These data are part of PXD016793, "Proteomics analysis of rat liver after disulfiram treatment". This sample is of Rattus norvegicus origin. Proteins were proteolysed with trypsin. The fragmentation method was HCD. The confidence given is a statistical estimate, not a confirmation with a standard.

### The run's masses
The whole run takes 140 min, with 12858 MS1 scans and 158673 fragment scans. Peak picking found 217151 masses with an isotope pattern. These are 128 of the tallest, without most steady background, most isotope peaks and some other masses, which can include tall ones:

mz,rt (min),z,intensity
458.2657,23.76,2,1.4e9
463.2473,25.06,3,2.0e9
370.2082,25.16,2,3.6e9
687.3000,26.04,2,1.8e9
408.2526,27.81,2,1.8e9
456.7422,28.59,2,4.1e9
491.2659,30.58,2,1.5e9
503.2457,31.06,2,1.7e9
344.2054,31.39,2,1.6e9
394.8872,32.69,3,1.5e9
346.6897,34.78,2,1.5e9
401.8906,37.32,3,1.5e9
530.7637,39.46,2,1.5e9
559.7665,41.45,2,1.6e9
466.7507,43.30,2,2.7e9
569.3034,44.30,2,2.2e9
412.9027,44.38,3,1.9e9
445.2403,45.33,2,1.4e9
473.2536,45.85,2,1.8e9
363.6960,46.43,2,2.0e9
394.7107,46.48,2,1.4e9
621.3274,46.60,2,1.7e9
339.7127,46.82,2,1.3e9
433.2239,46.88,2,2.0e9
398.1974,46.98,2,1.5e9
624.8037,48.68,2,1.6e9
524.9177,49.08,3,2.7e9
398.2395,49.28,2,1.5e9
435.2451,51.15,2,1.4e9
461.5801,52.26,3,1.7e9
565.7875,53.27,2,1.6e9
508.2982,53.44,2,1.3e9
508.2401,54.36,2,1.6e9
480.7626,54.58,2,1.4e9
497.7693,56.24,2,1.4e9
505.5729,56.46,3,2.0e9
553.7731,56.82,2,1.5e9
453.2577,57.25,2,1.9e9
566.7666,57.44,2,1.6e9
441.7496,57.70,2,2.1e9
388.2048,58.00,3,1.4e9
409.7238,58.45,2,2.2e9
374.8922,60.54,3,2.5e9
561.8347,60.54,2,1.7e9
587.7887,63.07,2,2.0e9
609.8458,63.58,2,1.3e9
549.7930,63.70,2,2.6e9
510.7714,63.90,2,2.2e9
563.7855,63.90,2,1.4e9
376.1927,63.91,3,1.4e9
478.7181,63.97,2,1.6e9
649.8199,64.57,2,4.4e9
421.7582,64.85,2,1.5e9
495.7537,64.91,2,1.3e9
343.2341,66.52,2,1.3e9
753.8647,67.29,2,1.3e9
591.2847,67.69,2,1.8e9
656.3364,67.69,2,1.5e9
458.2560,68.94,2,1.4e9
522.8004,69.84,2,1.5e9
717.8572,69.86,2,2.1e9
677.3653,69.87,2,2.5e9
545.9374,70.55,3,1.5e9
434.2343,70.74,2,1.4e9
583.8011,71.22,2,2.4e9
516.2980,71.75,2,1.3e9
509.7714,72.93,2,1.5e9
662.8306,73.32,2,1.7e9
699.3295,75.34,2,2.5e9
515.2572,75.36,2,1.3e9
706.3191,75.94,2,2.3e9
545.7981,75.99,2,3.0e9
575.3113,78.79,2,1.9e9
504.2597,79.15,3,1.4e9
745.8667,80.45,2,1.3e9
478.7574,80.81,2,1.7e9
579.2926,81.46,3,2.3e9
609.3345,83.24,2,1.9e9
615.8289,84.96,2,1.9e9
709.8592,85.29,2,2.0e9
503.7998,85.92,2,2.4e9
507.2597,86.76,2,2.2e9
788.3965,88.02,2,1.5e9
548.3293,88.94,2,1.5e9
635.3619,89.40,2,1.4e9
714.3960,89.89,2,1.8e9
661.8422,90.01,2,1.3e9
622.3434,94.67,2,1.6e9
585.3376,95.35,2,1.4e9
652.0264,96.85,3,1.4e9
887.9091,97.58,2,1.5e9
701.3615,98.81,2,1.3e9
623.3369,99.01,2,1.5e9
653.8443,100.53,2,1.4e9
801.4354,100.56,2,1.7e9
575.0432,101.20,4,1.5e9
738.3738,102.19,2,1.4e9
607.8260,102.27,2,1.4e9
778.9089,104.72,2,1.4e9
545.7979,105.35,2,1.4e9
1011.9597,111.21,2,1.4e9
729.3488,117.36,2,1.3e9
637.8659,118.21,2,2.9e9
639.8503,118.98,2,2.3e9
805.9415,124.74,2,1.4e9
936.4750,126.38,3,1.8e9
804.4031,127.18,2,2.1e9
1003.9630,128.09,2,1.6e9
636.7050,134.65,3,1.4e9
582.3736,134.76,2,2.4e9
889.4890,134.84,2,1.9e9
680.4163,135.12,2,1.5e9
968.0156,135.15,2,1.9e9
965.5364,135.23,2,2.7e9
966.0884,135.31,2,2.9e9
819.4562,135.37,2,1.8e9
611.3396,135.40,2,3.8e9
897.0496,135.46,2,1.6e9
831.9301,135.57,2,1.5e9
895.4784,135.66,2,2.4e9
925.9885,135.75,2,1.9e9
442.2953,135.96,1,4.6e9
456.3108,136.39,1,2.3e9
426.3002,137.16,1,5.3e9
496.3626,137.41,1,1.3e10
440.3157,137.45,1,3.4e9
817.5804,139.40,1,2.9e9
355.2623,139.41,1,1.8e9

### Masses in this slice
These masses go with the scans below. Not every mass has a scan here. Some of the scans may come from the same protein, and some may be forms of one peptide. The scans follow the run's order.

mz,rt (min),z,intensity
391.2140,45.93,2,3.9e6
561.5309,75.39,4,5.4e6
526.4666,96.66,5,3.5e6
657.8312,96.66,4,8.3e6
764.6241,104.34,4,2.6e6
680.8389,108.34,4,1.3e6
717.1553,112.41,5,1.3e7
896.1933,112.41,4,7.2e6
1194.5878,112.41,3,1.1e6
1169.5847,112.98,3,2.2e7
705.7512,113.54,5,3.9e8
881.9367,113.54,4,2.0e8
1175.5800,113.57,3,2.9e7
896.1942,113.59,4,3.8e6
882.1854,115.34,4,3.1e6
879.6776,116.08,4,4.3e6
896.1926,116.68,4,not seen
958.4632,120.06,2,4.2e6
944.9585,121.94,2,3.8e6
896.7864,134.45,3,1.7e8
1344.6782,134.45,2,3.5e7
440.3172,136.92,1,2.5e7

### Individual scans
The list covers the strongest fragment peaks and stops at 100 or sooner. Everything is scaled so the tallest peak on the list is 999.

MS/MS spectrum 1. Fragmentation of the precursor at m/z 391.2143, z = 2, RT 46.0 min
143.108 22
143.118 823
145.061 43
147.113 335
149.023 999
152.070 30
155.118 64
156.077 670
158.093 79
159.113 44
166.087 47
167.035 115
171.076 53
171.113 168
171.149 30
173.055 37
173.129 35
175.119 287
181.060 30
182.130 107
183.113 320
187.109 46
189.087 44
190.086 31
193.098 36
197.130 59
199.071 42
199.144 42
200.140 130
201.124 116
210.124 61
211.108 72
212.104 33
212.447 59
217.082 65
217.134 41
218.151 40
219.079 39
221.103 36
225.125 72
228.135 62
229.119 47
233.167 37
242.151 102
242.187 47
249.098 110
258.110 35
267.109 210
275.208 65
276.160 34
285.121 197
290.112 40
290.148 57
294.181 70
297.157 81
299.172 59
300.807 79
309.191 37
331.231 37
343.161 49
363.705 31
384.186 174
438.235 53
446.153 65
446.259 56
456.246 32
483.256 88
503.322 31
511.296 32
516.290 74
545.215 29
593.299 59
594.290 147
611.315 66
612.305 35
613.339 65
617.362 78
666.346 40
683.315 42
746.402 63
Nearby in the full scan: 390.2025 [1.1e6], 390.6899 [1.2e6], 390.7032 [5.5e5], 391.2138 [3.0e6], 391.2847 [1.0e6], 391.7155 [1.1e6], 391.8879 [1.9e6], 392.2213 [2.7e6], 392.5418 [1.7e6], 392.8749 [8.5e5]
Sequence: GLQVVEH
Estimated confidence: very high
From: Methylmalonate-semialdehyde/malonate-semialdehyde dehydrogenase [acylating], mitochondrial (Aldh6a1, Q02253)
Peak labels: 143.118 = a2; 156.077 = y1; 171.113 = b2; 267.109 = y2-H2O; 285.121 = y2; 297.157 = y5-H2O 2+; 299.172 = b3; 384.186 = y3; 456.246 = QVVE internal; 483.256 = y4; 593.299 = y5-H2O; 594.290 = y5-NH3; 611.315 = y5

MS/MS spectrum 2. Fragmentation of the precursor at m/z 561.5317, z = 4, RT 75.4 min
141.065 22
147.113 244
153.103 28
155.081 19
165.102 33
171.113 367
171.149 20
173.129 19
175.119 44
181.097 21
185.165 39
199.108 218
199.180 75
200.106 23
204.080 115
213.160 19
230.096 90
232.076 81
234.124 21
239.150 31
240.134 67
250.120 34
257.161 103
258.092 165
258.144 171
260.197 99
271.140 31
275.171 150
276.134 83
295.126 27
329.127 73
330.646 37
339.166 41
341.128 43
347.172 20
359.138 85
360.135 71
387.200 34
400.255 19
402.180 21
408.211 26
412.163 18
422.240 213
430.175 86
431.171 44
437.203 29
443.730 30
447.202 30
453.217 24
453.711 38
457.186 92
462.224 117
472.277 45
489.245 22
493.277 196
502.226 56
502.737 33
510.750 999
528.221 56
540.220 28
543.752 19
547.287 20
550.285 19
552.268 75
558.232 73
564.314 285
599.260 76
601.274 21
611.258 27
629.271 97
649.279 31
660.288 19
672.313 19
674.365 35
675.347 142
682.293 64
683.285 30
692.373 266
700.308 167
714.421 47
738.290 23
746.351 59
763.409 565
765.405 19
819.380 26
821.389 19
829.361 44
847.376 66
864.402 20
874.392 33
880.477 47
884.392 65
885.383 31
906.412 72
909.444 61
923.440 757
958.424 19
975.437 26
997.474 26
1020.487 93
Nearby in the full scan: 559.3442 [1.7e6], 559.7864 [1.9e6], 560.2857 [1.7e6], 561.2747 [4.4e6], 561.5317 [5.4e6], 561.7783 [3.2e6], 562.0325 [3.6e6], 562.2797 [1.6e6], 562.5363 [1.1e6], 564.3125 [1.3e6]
Sequence: IIHGQHEAVNFIC[Carbamidomethyl]DHPDIK
Estimated confidence: moderate
From: Methylmalonate-semialdehyde/malonate-semialdehyde dehydrogenase [acylating], mitochondrial (Aldh6a1, Q02253), if the peptide is right
Peak labels: 147.113 = y1; 199.180 = a2; 260.197 = y2; 408.211 = b7 2+; 443.730 = b8 2+; 472.277 = y4; 550.285 = b10 2+; 884.392 = y7; 997.474 = y8

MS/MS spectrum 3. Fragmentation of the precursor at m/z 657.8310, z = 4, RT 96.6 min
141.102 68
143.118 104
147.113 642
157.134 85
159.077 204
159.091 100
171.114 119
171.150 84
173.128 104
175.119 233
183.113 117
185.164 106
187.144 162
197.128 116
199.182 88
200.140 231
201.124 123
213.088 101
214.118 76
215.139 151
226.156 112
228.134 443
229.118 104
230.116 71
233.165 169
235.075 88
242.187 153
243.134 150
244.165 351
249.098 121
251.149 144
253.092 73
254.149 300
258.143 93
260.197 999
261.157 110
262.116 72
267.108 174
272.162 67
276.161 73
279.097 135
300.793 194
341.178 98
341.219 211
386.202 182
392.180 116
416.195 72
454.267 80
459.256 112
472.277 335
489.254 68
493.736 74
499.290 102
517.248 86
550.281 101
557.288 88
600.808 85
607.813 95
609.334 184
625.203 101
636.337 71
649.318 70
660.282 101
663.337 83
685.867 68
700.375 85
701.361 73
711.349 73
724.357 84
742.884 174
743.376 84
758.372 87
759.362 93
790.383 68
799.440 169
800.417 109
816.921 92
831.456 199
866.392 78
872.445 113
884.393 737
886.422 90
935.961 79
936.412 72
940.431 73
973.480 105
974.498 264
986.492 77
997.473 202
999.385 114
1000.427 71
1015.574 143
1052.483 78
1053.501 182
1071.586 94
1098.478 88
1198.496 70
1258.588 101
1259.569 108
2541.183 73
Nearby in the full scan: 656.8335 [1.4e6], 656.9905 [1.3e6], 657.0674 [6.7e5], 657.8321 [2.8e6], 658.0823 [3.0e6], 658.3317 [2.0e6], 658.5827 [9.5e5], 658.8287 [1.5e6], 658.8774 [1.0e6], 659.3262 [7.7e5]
Sequence: GTLNIIHGQHEAVNFIC[Carbamidomethyl]DHPDIK
Estimated confidence: very high
From: Methylmalonate-semialdehyde/malonate-semialdehyde dehydrogenase [acylating], mitochondrial (Aldh6a1, Q02253)
Peak labels: 147.113 = y1; 159.077 = b2; 242.187 = y2-H2O; 244.165 = a3; 254.149 = b3-H2O; 260.197 = y2; 272.162 = b3; 341.219 = LNI internal; 386.202 = b4; 454.267 = y4-H2O; 472.277 = y4; 499.290 = b5; 600.808 = b11 2+; 609.334 = y5; 636.337 = b12 2+; 685.867 = b13 2+; 724.357 = y6; 742.884 = b14 2+; 790.383 = b21 3+; 866.392 = y7-H2O; 884.393 = y7; 940.431 = y16 2+; 997.473 = y8; 1071.586 = b10; 1258.588 = y10

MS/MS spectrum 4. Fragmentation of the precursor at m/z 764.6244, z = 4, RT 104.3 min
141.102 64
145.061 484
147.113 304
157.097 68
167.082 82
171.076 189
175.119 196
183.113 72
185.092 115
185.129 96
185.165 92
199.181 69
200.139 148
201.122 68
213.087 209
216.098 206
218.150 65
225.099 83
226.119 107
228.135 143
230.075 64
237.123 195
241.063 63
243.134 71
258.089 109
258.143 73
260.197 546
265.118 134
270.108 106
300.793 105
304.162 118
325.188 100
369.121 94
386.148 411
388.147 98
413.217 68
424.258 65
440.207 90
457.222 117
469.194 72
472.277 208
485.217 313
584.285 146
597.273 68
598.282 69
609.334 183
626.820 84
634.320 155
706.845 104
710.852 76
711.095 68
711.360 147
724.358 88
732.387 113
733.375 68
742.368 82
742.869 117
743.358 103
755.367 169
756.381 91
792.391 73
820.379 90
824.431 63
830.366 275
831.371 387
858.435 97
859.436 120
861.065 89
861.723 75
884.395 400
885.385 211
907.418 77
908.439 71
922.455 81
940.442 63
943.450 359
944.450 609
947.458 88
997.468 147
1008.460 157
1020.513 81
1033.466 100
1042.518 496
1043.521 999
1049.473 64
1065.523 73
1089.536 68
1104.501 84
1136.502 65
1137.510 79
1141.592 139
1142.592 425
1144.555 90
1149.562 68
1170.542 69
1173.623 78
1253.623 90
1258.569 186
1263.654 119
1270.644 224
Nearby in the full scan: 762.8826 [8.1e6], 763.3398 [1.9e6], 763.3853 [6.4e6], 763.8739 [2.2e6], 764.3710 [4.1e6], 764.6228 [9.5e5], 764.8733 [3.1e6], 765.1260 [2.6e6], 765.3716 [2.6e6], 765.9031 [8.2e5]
Against scan 3, the neutral mass is about 427.17 Da heavier. Recurring here: that scan's y2, y4, y5, y6, y7, y8, y10 and y16 2+.
Sequence: SGAPDGTLNIIHGQHEAVNFIC[Carbamidomethyl]DHPDIK
Estimated confidence: high
From: Methylmalonate-semialdehyde/malonate-semialdehyde dehydrogenase [acylating], mitochondrial (Aldh6a1, Q02253)
Peak labels: 145.061 = b2; 147.113 = y1; 216.098 = b3; 226.119 = GAP internal; 260.197 = y2; 270.108 = PDG internal; 472.277 = y4; 598.282 = PDGTLN internal; 609.334 = y5; 710.852 = y25 4+; 724.358 = y6; 742.869 = y27 4+; 884.395 = y7; 908.439 = b10-H2O; 940.442 = y16 2+; 947.458 = y25 3+; 997.468 = y8; 1065.523 = y18 2+; 1144.555 = y9; 1170.542 = y20-NH3 2+; 1258.569 = y10

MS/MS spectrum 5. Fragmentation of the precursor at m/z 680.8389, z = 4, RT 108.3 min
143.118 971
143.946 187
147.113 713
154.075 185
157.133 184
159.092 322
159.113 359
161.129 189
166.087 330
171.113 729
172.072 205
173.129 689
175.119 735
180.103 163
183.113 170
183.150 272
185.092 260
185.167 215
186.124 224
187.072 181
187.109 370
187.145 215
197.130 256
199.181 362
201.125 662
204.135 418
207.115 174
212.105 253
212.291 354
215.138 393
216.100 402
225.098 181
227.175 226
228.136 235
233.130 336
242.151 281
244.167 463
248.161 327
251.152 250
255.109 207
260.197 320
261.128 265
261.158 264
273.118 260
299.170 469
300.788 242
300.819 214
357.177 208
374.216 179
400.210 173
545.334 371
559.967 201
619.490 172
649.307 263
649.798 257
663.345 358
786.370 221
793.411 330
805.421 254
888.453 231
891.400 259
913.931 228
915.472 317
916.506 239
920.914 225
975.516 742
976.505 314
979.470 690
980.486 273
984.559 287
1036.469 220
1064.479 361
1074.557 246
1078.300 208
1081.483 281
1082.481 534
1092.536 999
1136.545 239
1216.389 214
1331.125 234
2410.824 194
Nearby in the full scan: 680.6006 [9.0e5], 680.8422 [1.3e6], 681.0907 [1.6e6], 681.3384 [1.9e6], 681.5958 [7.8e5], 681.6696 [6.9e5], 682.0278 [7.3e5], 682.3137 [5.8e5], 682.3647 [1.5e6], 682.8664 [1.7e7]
Sequence: GLQVVEHAC[Carbamidomethyl]SVTSLM[Oxidation]LGETM[Oxidation]PSITK
Estimated confidence: high
From: Methylmalonate-semialdehyde/malonate-semialdehyde dehydrogenase [acylating], mitochondrial (Aldh6a1, Q02253)
Peak labels: 143.118 = a2; 147.113 = y1; 171.113 = b2; 248.161 = y2; 299.170 = b3; 545.334 = y5; 793.411 = y7; 888.453 = y24 3+; 979.470 = y9; 1064.479 = b10-NH3; 1074.557 = y10-H2O

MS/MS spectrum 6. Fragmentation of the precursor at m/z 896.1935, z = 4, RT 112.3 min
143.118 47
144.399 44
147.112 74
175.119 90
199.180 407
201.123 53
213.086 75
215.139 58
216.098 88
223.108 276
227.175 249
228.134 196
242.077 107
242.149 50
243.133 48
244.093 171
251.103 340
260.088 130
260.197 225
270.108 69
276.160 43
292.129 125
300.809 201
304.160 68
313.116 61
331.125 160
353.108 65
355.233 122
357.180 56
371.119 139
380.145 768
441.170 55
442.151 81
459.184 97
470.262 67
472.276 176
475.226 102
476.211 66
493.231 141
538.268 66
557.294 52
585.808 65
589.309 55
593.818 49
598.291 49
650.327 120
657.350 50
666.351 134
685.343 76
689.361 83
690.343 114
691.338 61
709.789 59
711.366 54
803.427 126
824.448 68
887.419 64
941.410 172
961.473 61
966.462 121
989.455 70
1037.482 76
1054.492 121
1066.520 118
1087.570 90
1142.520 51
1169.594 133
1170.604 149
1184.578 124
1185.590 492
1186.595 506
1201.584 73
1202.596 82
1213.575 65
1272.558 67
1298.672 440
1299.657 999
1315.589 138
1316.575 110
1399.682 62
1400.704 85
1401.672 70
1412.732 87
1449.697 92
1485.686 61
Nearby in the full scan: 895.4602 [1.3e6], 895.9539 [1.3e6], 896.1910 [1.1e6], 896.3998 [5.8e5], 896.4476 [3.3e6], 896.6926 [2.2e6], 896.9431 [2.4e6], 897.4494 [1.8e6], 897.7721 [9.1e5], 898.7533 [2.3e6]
Against scan 4, this peptide measures about 526.28 Da heavier. The peaks in common include that scan's y1, y2 and y4.
Sequence: LLQDSGAPDGTLNIIHGQHEAVNFIC[Carbamidomethyl]DH[Carbamidomethyl]PDIK
Estimated confidence: high
From: Methylmalonate-semialdehyde/malonate-semialdehyde dehydrogenase [acylating], mitochondrial (Aldh6a1, Q02253)
Peak labels: 147.112 = y1; 199.180 = a2; 216.098 = SGA internal; 227.175 = b2; 242.077 = DSG-H2O internal; 260.088 = DSG internal; 260.197 = y2; 270.108 = PDG internal; 313.116 = QDS-H2O internal; 331.125 = QDS internal; 355.233 = b3; 470.262 = b4; 472.276 = y4; 557.294 = b5; 657.350 = a7; 666.351 = y5; 685.343 = b7; 941.410 = y7; 966.462 = y25 3+; 1037.482 = y17 2+; 1054.492 = y8; 1201.584 = y9; 1202.596 = y9 M+1; 1315.589 = y10; 1400.704 = y24 2+; 1449.697 = b27-H2O 2+; 1485.686 = y12

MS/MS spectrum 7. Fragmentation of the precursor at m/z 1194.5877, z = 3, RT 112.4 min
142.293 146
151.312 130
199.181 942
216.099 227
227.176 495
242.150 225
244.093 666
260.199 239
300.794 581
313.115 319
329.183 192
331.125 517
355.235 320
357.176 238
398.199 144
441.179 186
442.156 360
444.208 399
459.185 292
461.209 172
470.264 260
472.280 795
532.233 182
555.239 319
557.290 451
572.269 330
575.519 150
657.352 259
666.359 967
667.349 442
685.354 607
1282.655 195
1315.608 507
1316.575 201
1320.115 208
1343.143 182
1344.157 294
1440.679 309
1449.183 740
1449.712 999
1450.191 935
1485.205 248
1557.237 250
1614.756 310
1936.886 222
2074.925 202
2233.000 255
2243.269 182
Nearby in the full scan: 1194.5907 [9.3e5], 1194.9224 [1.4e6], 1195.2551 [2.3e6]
Sequence: LLQDSGAPDGTLNIIHGQHEAVNFIC[Carbamidomethyl]DH[Carbamidomethyl]PDIK
Estimated confidence: low
From: Methylmalonate-semialdehyde/malonate-semialdehyde dehydrogenase [acylating], mitochondrial (Aldh6a1, Q02253), if the peptide is right
Peak labels: 199.181 = a2; 216.099 = SGA internal; 227.176 = b2; 242.150 = LQ internal; 244.093 = QD internal; 260.199 = y2; 313.115 = QDS-H2O internal; 329.183 = TLN internal; 331.125 = QDS internal; 355.235 = b3; 357.176 = LQD internal; 444.208 = LQDS internal; 470.264 = b4; 472.280 = y4; 557.290 = b5; 657.352 = a7; 666.359 = y5; 667.349 = b7-H2O; 685.354 = b7; 1315.608 = y10; 1343.143 = y23 2+; 1440.679 = y25-NH3 2+; 1449.183 = y25 2+; 1449.712 = b27-H2O 2+; 1450.191 = b27-NH3 2+; 1614.756 = y13; 1936.886 = y16

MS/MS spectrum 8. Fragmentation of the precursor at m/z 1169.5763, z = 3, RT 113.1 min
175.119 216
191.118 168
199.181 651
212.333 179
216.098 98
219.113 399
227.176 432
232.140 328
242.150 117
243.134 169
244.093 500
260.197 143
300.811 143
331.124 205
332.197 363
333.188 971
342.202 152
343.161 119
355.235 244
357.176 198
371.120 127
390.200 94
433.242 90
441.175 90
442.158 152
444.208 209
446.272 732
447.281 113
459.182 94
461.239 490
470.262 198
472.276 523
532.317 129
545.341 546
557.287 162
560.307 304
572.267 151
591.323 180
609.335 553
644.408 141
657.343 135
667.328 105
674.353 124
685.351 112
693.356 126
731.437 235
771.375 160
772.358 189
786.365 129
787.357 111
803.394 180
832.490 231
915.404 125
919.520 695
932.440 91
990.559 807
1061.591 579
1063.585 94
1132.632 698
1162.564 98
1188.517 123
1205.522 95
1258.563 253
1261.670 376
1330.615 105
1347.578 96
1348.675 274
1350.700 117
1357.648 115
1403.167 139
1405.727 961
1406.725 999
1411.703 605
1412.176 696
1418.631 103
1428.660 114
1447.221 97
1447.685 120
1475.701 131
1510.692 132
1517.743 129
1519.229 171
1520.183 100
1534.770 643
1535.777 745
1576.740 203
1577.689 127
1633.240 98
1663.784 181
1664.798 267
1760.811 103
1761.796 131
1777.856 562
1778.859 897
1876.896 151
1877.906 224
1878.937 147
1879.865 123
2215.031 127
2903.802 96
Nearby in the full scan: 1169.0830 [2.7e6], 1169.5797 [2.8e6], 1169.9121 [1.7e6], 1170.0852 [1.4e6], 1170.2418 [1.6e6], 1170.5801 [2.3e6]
Sequence: LLQDSGAPD[Dehydrated]GTLNIIHGQHEAVNFIC[Carbamidomethyl]DHPDIK
Estimated confidence: very low
Lower-ranked matches: LLQDSGAPDGT[Dehydrated]LNIIHGQHEAVNFIC[Carbamidomethyl]DHPDIK [very low]
From: Methylmalonate-semialdehyde/malonate-semialdehyde dehydrogenase [acylating], mitochondrial (Aldh6a1, Q02253), if the peptide is right
Peak labels (best match): 199.181 = a2; 227.176 = b2; 260.197 = y2; 355.235 = b3; 470.262 = b4; 472.276 = y4; 557.287 = b5; 591.323 = y5-H2O; 609.335 = y5; 667.328 = b7-H2O; 685.351 = b7; 1357.648 = y11; 1403.167 = y25-NH3 2+; 1411.703 = y25 2+; 1447.221 = y26 2+; 1475.701 = y27 2+; 1510.692 = y28-NH3 2+; 1519.229 = y28 2+; 1576.740 = y29 2+; 1879.865 = y16

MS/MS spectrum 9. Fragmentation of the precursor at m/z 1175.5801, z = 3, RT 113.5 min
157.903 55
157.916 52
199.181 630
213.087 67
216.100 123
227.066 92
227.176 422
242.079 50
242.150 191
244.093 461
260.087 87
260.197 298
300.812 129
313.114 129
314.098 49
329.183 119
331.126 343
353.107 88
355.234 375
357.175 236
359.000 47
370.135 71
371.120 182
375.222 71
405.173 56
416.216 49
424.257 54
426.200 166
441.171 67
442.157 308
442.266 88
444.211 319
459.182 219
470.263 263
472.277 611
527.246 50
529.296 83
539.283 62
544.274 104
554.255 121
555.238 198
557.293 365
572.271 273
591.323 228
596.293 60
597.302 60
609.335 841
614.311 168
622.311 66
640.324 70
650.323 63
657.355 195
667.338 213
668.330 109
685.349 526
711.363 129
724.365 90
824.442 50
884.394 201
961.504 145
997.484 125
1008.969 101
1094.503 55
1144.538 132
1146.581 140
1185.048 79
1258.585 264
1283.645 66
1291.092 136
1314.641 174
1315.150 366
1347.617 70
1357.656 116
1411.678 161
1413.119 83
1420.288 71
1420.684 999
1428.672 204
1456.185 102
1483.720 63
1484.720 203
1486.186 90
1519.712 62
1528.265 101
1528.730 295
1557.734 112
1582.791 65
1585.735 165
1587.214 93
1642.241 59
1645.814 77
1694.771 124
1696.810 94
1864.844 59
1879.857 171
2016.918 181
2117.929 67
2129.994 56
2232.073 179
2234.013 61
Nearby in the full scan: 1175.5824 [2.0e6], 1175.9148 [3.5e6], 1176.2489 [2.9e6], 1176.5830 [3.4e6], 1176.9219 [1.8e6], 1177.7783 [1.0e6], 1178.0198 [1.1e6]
Relative to scan 6, the neutral mass is about 57.03 Da lighter. Shared peaks include that scan's b2, b3, b4, b5, b7, y2 and y4. Moved by the same mass: that scan's y5 to 609.335, y7 to 884.394, y8 to 997.484, y9 to 1144.538, y10 to 1258.585.
Sequence: LLQDSGAPDGTLNIIHGQHEAVNFIC[Carbamidomethyl]DHPDIK
Estimated confidence: very high
From: Methylmalonate-semialdehyde/malonate-semialdehyde dehydrogenase [acylating], mitochondrial (Aldh6a1, Q02253)
Peak labels: 199.181 = a2; 213.087 = PD internal; 216.100 = SGA internal; 227.176 = b2; 242.079 = DSG-H2O internal; 242.150 = LQ internal; 244.093 = QD internal; 260.087 = DSG internal; 260.197 = y2; 313.114 = QDS-H2O internal; 329.183 = TLN internal; 331.126 = QDS internal; 355.234 = b3; 357.175 = LQD internal; 375.222 = y3; 442.266 = a4; 444.211 = LQDS internal; 470.263 = b4; 472.277 = y4; 529.296 = a5; 539.283 = b5-H2O; 557.293 = b5; 591.323 = y5-H2O; 596.293 = b6-H2O; 609.335 = y5; 614.311 = b6; 657.355 = a7; 667.338 = b7-H2O; 668.330 = b7-NH3; 685.349 = b7; 724.365 = y6; 884.394 = y7; 997.484 = y8; 1008.969 = y17 2+; 1144.538 = y9; 1258.585 = y10; 1314.641 = y23 2+; 1315.150 = y23 2+ M+1; 1357.656 = y11; 1411.678 = y12-NH3; 1420.684 = y25 2+; 1428.672 = y12; 1456.185 = y26 2+; 1484.720 = y27 2+; 1519.712 = y28-NH3 2+; 1528.265 = y28 2+; 1557.734 = y13; 1585.735 = y29 2+; 1694.771 = y14; 1879.857 = y16; 2016.918 = y17; 2129.994 = y18

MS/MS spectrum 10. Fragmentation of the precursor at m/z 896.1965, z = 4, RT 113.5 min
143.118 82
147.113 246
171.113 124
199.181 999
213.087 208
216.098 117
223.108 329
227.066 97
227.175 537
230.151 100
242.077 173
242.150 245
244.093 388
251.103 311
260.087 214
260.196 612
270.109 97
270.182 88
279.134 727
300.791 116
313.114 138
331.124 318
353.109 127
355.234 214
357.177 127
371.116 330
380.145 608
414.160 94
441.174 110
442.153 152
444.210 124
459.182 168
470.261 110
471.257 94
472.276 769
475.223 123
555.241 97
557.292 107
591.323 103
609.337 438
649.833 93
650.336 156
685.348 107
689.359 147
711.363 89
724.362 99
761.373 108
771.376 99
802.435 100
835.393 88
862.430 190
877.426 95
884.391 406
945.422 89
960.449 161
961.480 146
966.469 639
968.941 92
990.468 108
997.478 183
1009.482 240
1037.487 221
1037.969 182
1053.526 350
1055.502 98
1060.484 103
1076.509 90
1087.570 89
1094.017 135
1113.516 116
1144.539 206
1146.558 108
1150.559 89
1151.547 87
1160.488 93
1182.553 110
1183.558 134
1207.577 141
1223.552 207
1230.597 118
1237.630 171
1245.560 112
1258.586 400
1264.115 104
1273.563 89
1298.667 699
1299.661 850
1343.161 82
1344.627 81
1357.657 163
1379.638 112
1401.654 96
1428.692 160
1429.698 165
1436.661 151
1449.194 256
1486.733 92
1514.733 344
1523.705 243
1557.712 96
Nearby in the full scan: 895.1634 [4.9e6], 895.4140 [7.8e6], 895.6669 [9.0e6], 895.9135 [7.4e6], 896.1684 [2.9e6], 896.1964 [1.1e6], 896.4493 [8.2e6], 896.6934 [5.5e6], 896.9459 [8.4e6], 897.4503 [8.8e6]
Same precursor as scan 6. A modification may sit on another residue here, which would move the fragments between the two sites. Shared peaks include that scan's b4, b5, b7, y1, y2, y4, y17 2+ and y25 3+.
Sequence: LLQDSGAPDGTLNIIHGQH[Carbamidomethyl]EAVNFIC[Carbamidomethyl]DHPDIK
Estimated confidence: low
Lower-ranked matches: LLQDSGAPDGTLNIIH[Carbamidomethyl]GQHEAVNFIC[Carbamidomethyl]DHPDIK [very low]
From: Methylmalonate-semialdehyde/malonate-semialdehyde dehydrogenase [acylating], mitochondrial (Aldh6a1, Q02253), if the peptide is right
Peak labels (best match): 143.118 = AV-CO internal; 147.113 = y1; 171.113 = AV internal; 199.181 = a2; 213.087 = PD internal; 216.098 = SGA internal; 227.175 = b2; 242.077 = DSG-H2O internal; 242.150 = LQ internal; 244.093 = QD internal; 260.087 = DSG internal; 260.196 = y2; 270.109 = PDG internal; 313.114 = QDS-H2O internal; 331.124 = QDS internal; 355.234 = b3; 357.177 = LQD internal; 444.210 = LQDS internal; 470.261 = b4; 472.276 = y4; 557.292 = b5; 591.323 = y5-H2O; 609.337 = y5; 685.348 = b7; 724.362 = y6; 862.430 = b24 3+; 884.391 = y7; 960.449 = y16-NH3 2+; 966.469 = y25 3+; 968.941 = y16 2+; 997.478 = y8; 1037.487 = y17 2+; 1055.502 = b11; 1076.509 = y29 3+; 1094.017 = y18 2+; 1144.539 = y9; 1150.559 = y19 2+; 1151.547 = b12-NH3; 1207.577 = y20 2+; 1258.586 = y10; 1264.115 = y21 2+; 1343.161 = y23 2+; 1357.657 = y11; 1428.692 = y12; 1429.698 = b26 2+; 1449.194 = y25 2+

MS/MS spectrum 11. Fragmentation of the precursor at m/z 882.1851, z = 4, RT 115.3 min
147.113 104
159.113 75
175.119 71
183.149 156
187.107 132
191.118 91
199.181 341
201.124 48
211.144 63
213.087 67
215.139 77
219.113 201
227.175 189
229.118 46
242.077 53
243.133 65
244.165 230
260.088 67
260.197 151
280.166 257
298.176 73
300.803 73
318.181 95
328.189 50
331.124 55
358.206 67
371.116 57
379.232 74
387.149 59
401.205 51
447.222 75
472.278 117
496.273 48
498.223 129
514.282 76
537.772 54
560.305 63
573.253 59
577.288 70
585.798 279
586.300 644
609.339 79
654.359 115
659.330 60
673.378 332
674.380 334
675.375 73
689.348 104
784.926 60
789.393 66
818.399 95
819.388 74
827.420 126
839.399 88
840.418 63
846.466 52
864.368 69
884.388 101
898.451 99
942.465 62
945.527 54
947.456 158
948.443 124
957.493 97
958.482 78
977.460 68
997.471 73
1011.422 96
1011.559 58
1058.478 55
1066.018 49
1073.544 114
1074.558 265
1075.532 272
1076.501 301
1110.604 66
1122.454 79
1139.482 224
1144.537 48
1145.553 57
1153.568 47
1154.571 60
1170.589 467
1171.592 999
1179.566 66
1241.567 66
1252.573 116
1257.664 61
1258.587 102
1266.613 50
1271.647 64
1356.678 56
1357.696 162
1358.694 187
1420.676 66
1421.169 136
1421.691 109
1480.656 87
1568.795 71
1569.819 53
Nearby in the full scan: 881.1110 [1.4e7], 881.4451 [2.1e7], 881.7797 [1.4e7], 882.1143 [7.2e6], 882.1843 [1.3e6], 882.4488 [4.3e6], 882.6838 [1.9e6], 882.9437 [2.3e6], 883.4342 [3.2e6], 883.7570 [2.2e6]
Sequence: LLQDSGAPDGTLN[Deamidated]IIHGQHEAVNFIC[Carbamidomethyl]DHPDIK
Estimated confidence: low
Lower-ranked matches: LLQDSGAPDGTLNIIHGQ[Deamidated]HEAVNFIC[Carbamidomethyl]DHPDIK [very low]; LLQDSGAPDGTLNIIHGQHEAVNFIC[Carbamidomethyl]DHPDIK selected as M+1 [very low]
From: Methylmalonate-semialdehyde/malonate-semialdehyde dehydrogenase [acylating], mitochondrial (Aldh6a1, Q02253), if the peptide is right
Peak labels (best match): 147.113 = y1; 199.181 = a2; 227.175 = b2; 260.197 = y2; 472.278 = y4; 609.339 = y5; 839.399 = y14-NH3 2+; 884.388 = y7; 997.471 = y8; 1076.501 = b21-NH3 2+; 1144.537 = y9; 1179.566 = y20 2+; 1241.567 = y10-NH3; 1258.587 = y10; 1421.169 = y25 2+

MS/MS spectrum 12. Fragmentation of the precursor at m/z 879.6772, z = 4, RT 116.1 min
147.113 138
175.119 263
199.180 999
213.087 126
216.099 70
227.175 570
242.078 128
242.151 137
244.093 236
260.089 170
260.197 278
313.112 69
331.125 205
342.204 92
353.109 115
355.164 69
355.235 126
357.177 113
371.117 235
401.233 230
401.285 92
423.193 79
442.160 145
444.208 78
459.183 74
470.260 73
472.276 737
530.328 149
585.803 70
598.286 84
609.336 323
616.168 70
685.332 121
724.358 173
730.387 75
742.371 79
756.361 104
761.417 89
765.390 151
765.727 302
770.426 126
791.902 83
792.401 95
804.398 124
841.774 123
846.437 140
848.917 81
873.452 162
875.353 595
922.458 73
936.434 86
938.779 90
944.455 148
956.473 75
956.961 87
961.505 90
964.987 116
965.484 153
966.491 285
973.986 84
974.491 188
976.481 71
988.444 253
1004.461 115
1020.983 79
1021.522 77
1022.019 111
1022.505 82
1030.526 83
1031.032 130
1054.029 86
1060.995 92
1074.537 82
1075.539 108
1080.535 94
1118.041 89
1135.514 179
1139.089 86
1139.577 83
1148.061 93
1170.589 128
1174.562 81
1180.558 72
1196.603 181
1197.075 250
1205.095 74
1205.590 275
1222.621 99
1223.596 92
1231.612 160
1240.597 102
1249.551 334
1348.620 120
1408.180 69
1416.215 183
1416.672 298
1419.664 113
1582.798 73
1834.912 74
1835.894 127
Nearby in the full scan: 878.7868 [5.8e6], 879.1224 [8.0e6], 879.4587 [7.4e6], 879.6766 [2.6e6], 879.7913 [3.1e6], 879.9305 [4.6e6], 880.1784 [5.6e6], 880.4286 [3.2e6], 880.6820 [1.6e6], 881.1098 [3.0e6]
Against scan 9, this peptide measures about 9.04 Da lighter. Recurring here: that scan's b2, b3, b4, y2, y4, y5 and y6. Shifted by that mass: scan 9's y7 to 875.353, y8 to 988.444, y9 to 1135.514, y10 to 1249.551, y11 to 1348.620.
Sequence: LLQDSGAPDGTLNIIHGQHEAVNFIC[Trioxidation]DHPDIK
Estimated confidence: high
From: Methylmalonate-semialdehyde/malonate-semialdehyde dehydrogenase [acylating], mitochondrial (Aldh6a1, Q02253)
Peak labels: 147.113 = y1; 199.180 = a2; 216.099 = SGA internal; 227.175 = b2; 242.078 = DSG-H2O internal; 260.089 = DSG internal; 260.197 = y2; 313.112 = QDS-H2O internal; 331.125 = QDS internal; 355.235 = b3; 357.177 = LQD internal; 444.208 = LQDS internal; 470.260 = b4; 472.276 = y4; 598.286 = PDGTLN internal; 609.336 = y5; 724.358 = y6; 875.353 = y7; 936.434 = b10-H2O; 944.455 = y25 3+; 988.444 = y8; 1004.461 = y17 2+; 1060.995 = y18 2+; 1075.539 = b21-H2O 2+; 1135.514 = y9; 1174.562 = y20 2+; 1249.551 = y10; 1348.620 = y11; 1419.664 = y12

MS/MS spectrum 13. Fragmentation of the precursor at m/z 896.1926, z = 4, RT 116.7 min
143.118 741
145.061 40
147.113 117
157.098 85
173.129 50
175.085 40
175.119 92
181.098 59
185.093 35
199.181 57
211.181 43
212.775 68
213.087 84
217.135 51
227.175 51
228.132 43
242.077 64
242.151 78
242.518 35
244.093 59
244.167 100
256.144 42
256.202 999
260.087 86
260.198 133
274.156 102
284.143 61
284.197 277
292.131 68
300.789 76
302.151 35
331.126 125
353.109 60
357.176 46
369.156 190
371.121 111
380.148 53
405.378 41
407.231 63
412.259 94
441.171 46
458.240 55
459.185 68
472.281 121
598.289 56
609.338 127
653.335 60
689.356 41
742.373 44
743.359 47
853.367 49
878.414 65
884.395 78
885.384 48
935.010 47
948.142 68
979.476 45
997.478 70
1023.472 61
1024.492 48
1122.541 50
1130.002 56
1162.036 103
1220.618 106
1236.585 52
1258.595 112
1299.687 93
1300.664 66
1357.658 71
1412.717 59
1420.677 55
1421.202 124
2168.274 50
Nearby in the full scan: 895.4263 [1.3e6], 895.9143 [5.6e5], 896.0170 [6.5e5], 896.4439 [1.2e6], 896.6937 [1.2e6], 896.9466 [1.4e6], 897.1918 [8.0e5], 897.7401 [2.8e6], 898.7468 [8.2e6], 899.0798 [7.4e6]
Sequence: [Carbamidomethyl]-LLQDSGAPDGTLNIIHGQHEAVNFIC[Carbamidomethyl]DHPDIK
Estimated confidence: very low
From: Methylmalonate-semialdehyde/malonate-semialdehyde dehydrogenase [acylating], mitochondrial (Aldh6a1, Q02253), if the peptide is right
Peak labels: 143.118 = a1; 145.061 = SG internal; 147.113 = y1; 185.093 = PD-CO internal; 199.181 = II-CO internal; 213.087 = PD internal; 227.175 = II internal; 228.132 = y4-NH3 2+; 242.077 = DSG-H2O internal; 242.151 = LQ internal; 244.093 = QD internal; 256.202 = a2; 260.087 = DSG internal; 260.198 = y2; 284.197 = b2; 331.126 = QDS internal; 357.176 = LQD internal; 412.259 = b3; 472.281 = y4; 609.338 = y5; 653.335 = b6-H2O; 742.373 = b7; 884.395 = y7; 979.476 = y8-H2O; 997.478 = y8; 1258.595 = y10; 1357.658 = y11; 1420.677 = y25 2+; 1421.202 = b26-NH3 2+

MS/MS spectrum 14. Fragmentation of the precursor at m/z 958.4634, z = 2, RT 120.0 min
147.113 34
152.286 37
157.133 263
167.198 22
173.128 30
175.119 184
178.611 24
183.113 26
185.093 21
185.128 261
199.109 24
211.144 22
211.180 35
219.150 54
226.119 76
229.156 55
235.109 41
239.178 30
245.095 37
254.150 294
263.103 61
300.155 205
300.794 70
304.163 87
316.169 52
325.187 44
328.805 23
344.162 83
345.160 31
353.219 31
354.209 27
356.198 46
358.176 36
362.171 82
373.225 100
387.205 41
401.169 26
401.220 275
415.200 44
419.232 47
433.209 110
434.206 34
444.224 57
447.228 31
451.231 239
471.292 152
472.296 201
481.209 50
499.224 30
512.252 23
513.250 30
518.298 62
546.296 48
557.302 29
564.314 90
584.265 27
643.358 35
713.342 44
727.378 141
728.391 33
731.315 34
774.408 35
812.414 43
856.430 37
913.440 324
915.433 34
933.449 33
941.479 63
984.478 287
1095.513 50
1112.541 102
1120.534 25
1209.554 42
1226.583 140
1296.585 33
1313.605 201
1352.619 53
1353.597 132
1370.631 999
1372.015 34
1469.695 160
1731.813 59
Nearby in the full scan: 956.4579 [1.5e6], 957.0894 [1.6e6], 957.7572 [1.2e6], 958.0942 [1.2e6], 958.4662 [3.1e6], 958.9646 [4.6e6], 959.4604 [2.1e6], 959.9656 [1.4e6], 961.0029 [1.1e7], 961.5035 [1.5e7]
Sequence: AIS[Formyl]FVGSNQAGEYIFER
Estimated confidence: moderate
From: Methylmalonate-semialdehyde/malonate-semialdehyde dehydrogenase [acylating], mitochondrial (Aldh6a1, Q02253), if the peptide is right
Peak labels: 157.133 = a2; 175.119 = y1; 185.128 = b2; 235.109 = S[Formyl]F-CO internal; 245.095 = S[Formyl]F-H2O internal; 263.103 = S[Formyl]F internal; 300.155 = b3; 304.163 = y2; 344.162 = S[Formyl]FV-H2O internal; 362.171 = S[Formyl]FV internal; 419.232 = a4; 434.206 = y3-NH3; 447.228 = b4; 451.231 = y3; 518.298 = a5; 546.296 = b5; 564.314 = y4; 727.378 = y5; 856.430 = y6; 913.440 = y7; 915.433 = b9-NH3; 984.478 = y8; 1095.513 = y9-NH3; 1112.541 = y9; 1209.554 = y10-NH3; 1226.583 = y10; 1296.585 = y11-NH3; 1313.605 = y11; 1352.619 = b13; 1353.597 = y12-NH3; 1370.631 = y12; 1469.695 = y13; 1731.813 = y15

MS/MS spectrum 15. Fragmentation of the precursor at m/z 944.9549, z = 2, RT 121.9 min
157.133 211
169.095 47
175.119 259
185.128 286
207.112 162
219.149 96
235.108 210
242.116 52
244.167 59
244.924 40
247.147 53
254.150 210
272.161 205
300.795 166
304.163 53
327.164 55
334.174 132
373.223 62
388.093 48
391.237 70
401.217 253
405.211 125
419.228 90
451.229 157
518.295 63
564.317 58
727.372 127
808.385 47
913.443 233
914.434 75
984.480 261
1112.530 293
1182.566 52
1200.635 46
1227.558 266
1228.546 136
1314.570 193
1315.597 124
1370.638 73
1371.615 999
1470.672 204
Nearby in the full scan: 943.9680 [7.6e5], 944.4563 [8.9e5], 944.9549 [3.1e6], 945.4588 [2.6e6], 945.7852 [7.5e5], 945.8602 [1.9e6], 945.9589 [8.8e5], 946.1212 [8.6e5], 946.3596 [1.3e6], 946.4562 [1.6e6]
Sequence: AISFVGSN[Deamidated]QAGEYIFER
Estimated confidence: high
From: Methylmalonate-semialdehyde/malonate-semialdehyde dehydrogenase [acylating], mitochondrial (Aldh6a1, Q02253)
Peak labels: 157.133 = a2; 175.119 = y1; 185.128 = b2; 207.112 = SF-CO internal; 235.108 = SF internal; 244.167 = a3; 254.150 = b3-H2O; 272.161 = b3; 304.163 = y2; 334.174 = SFV internal; 391.237 = a4; 401.217 = b4-H2O; 419.228 = b4; 451.229 = y3; 518.295 = b5; 564.317 = y4; 727.372 = y5; 913.443 = y7; 984.480 = y8; 1112.530 = y9; 1227.558 = y10; 1314.570 = y11; 1371.615 = y12; 1470.672 = y13

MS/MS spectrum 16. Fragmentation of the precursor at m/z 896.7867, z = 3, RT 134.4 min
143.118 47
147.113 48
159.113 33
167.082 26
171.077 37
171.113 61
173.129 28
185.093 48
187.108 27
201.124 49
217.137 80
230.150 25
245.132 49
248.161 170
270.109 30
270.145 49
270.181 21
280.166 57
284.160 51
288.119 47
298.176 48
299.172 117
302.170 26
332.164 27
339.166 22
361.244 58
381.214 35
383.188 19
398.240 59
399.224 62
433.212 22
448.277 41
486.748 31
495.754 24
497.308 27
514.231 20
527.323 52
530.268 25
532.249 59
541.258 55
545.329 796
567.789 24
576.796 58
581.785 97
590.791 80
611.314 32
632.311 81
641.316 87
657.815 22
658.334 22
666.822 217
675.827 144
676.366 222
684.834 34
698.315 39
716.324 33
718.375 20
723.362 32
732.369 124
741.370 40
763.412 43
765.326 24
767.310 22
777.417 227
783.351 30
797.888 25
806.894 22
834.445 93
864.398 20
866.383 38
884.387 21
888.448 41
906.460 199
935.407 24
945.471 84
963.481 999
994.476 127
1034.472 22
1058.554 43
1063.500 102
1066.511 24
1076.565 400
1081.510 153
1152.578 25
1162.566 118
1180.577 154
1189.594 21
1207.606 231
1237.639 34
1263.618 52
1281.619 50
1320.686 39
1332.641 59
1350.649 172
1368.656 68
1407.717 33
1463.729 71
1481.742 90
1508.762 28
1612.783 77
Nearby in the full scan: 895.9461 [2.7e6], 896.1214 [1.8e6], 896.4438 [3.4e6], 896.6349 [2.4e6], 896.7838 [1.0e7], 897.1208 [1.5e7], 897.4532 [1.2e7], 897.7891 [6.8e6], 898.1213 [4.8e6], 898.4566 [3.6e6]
Compared with scan 5, the neutral mass is about 31.99 Da lighter. Shared peaks include that scan's b2, b3, y1, y2 and y5.
Sequence: GLQVVEHAC[Carbamidomethyl]SVTSLMLGETMPSITK
Estimated confidence: very high
From: Methylmalonate-semialdehyde/malonate-semialdehyde dehydrogenase [acylating], mitochondrial (Aldh6a1, Q02253)
Peak labels: 143.118 = a2; 147.113 = y1; 159.113 = SV-CO internal; 167.082 = PS-H2O internal; 171.113 = b2; 173.129 = VT-CO internal; 185.093 = PS internal; 187.108 = SV internal; 201.124 = VT internal; 217.137 = LM-CO internal; 230.150 = y2-H2O; 245.132 = LM internal; 248.161 = y2; 270.109 = GET-H2O internal; 280.166 = PSI-H2O internal; 284.160 = TSL-H2O internal; 288.119 = GET internal; 298.176 = PSI internal; 299.172 = b3; 302.170 = TSL internal; 332.164 = SLM internal; 361.244 = y3; 381.214 = b4-NH3; 398.240 = b4; 399.224 = PSIT internal; 433.212 = TSLM internal; 448.277 = y4; 497.308 = b5; 527.323 = y5-H2O; 530.268 = y10-NH3 2+; 532.249 = b10-H2O 2+; 541.258 = b10 2+; 545.329 = y5; 581.785 = b11-H2O 2+; 590.791 = b11 2+; 632.311 = b12-H2O 2+; 641.316 = b12 2+; 675.827 = b13-H2O 2+; 676.366 = y6; 684.834 = b13 2+; 732.369 = b14-H2O 2+; 741.370 = b14 2+; 763.412 = b7; 777.417 = y7; 797.888 = b15-H2O 2+; 806.894 = b15 2+; 834.445 = b8; 888.448 = y8-H2O; 906.460 = y8; 945.471 = y9-H2O; 963.481 = y9; 994.476 = b9; 1058.554 = y10-H2O; 1063.500 = b10-H2O; 1076.565 = y10; 1081.510 = b10; 1152.578 = a11; 1162.566 = b11-H2O; 1180.577 = b11; 1189.594 = y11-H2O; 1207.606 = y11; 1263.618 = b12-H2O; 1281.619 = b12; 1320.686 = y12; 1350.649 = b13-H2O; 1368.656 = b13; 1407.717 = y13; 1463.729 = b14-H2O; 1481.742 = b14; 1508.762 = y14; 1612.783 = b15

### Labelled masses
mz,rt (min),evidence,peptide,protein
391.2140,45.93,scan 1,GLQVVEH,Aldh6a1
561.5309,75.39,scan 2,IIHGQHEAVNFIC[Carbamidomethyl]DHPDIK (uncertain),"Aldh6a1, if the peptide is right"
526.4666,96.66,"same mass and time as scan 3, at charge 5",GTLNIIHGQHEAVNFIC[Carbamidomethyl]DHPDIK,Aldh6a1
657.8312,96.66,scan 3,GTLNIIHGQHEAVNFIC[Carbamidomethyl]DHPDIK,Aldh6a1
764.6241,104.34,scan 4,SGAPDGTLNIIHGQHEAVNFIC[Carbamidomethyl]DHPDIK,Aldh6a1
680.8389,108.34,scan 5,GLQVVEHAC[Carbamidomethyl]SVTSLM[Oxidation]LGETM[Oxidation]PSITK,Aldh6a1
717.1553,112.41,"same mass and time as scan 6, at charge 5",LLQDSGAPDGTLNIIHGQHEAVNFIC[Carbamidomethyl]DH[Carbamidomethyl]PDIK,Aldh6a1
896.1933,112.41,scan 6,LLQDSGAPDGTLNIIHGQHEAVNFIC[Carbamidomethyl]DH[Carbamidomethyl]PDIK,Aldh6a1
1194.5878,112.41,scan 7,LLQDSGAPDGTLNIIHGQHEAVNFIC[Carbamidomethyl]DH[Carbamidomethyl]PDIK (only a guess),"Aldh6a1, if the peptide is right"
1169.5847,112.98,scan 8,LLQDSGAPD[Dehydrated]GTLNIIHGQHEAVNFIC[Carbamidomethyl]DHPDIK (only a guess),"Aldh6a1, if the peptide is right"
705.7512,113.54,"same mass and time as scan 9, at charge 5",LLQDSGAPDGTLNIIHGQHEAVNFIC[Carbamidomethyl]DHPDIK,Aldh6a1
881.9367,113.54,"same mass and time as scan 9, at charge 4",LLQDSGAPDGTLNIIHGQHEAVNFIC[Carbamidomethyl]DHPDIK,Aldh6a1
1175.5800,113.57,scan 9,LLQDSGAPDGTLNIIHGQHEAVNFIC[Carbamidomethyl]DHPDIK,Aldh6a1
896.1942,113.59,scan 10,LLQDSGAPDGTLNIIHGQH[Carbamidomethyl]EAVNFIC[Carbamidomethyl]DHPDIK (uncertain),"Aldh6a1, if the peptide is right"
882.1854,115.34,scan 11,LLQDSGAPDGTLN[Deamidated]IIHGQHEAVNFIC[Carbamidomethyl]DHPDIK (only a guess),"Aldh6a1, if the peptide is right"
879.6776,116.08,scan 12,LLQDSGAPDGTLNIIHGQHEAVNFIC[Trioxidation]DHPDIK,Aldh6a1
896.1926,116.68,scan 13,[Carbamidomethyl]-LLQDSGAPDGTLNIIHGQHEAVNFIC[Carbamidomethyl]DHPDIK (only a guess),"Aldh6a1, if the peptide is right"
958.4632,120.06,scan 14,AIS[Formyl]FVGSNQAGEYIFER (uncertain),"Aldh6a1, if the peptide is right"
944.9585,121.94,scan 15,AISFVGSN[Deamidated]QAGEYIFER,Aldh6a1
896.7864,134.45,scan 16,GLQVVEHAC[Carbamidomethyl]SVTSLMLGETMPSITK,Aldh6a1
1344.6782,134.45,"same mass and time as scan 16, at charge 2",GLQVVEHAC[Carbamidomethyl]SVTSLMLGETMPSITK,Aldh6a1
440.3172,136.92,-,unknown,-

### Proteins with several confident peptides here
- Scans 1, 3, 4, 5, 6, 9, 12, 15 and 16: 6 peptides of Methylmalonate-semialdehyde/malonate-semialdehyde dehydrogenase [acylating], mitochondrial (Aldh6a1, Q02253). These scans cover residues 141-165 and 224-272 of its 535 residues. Scans 2, 7, 8, 10, 11, 13 and 14 may belong here too.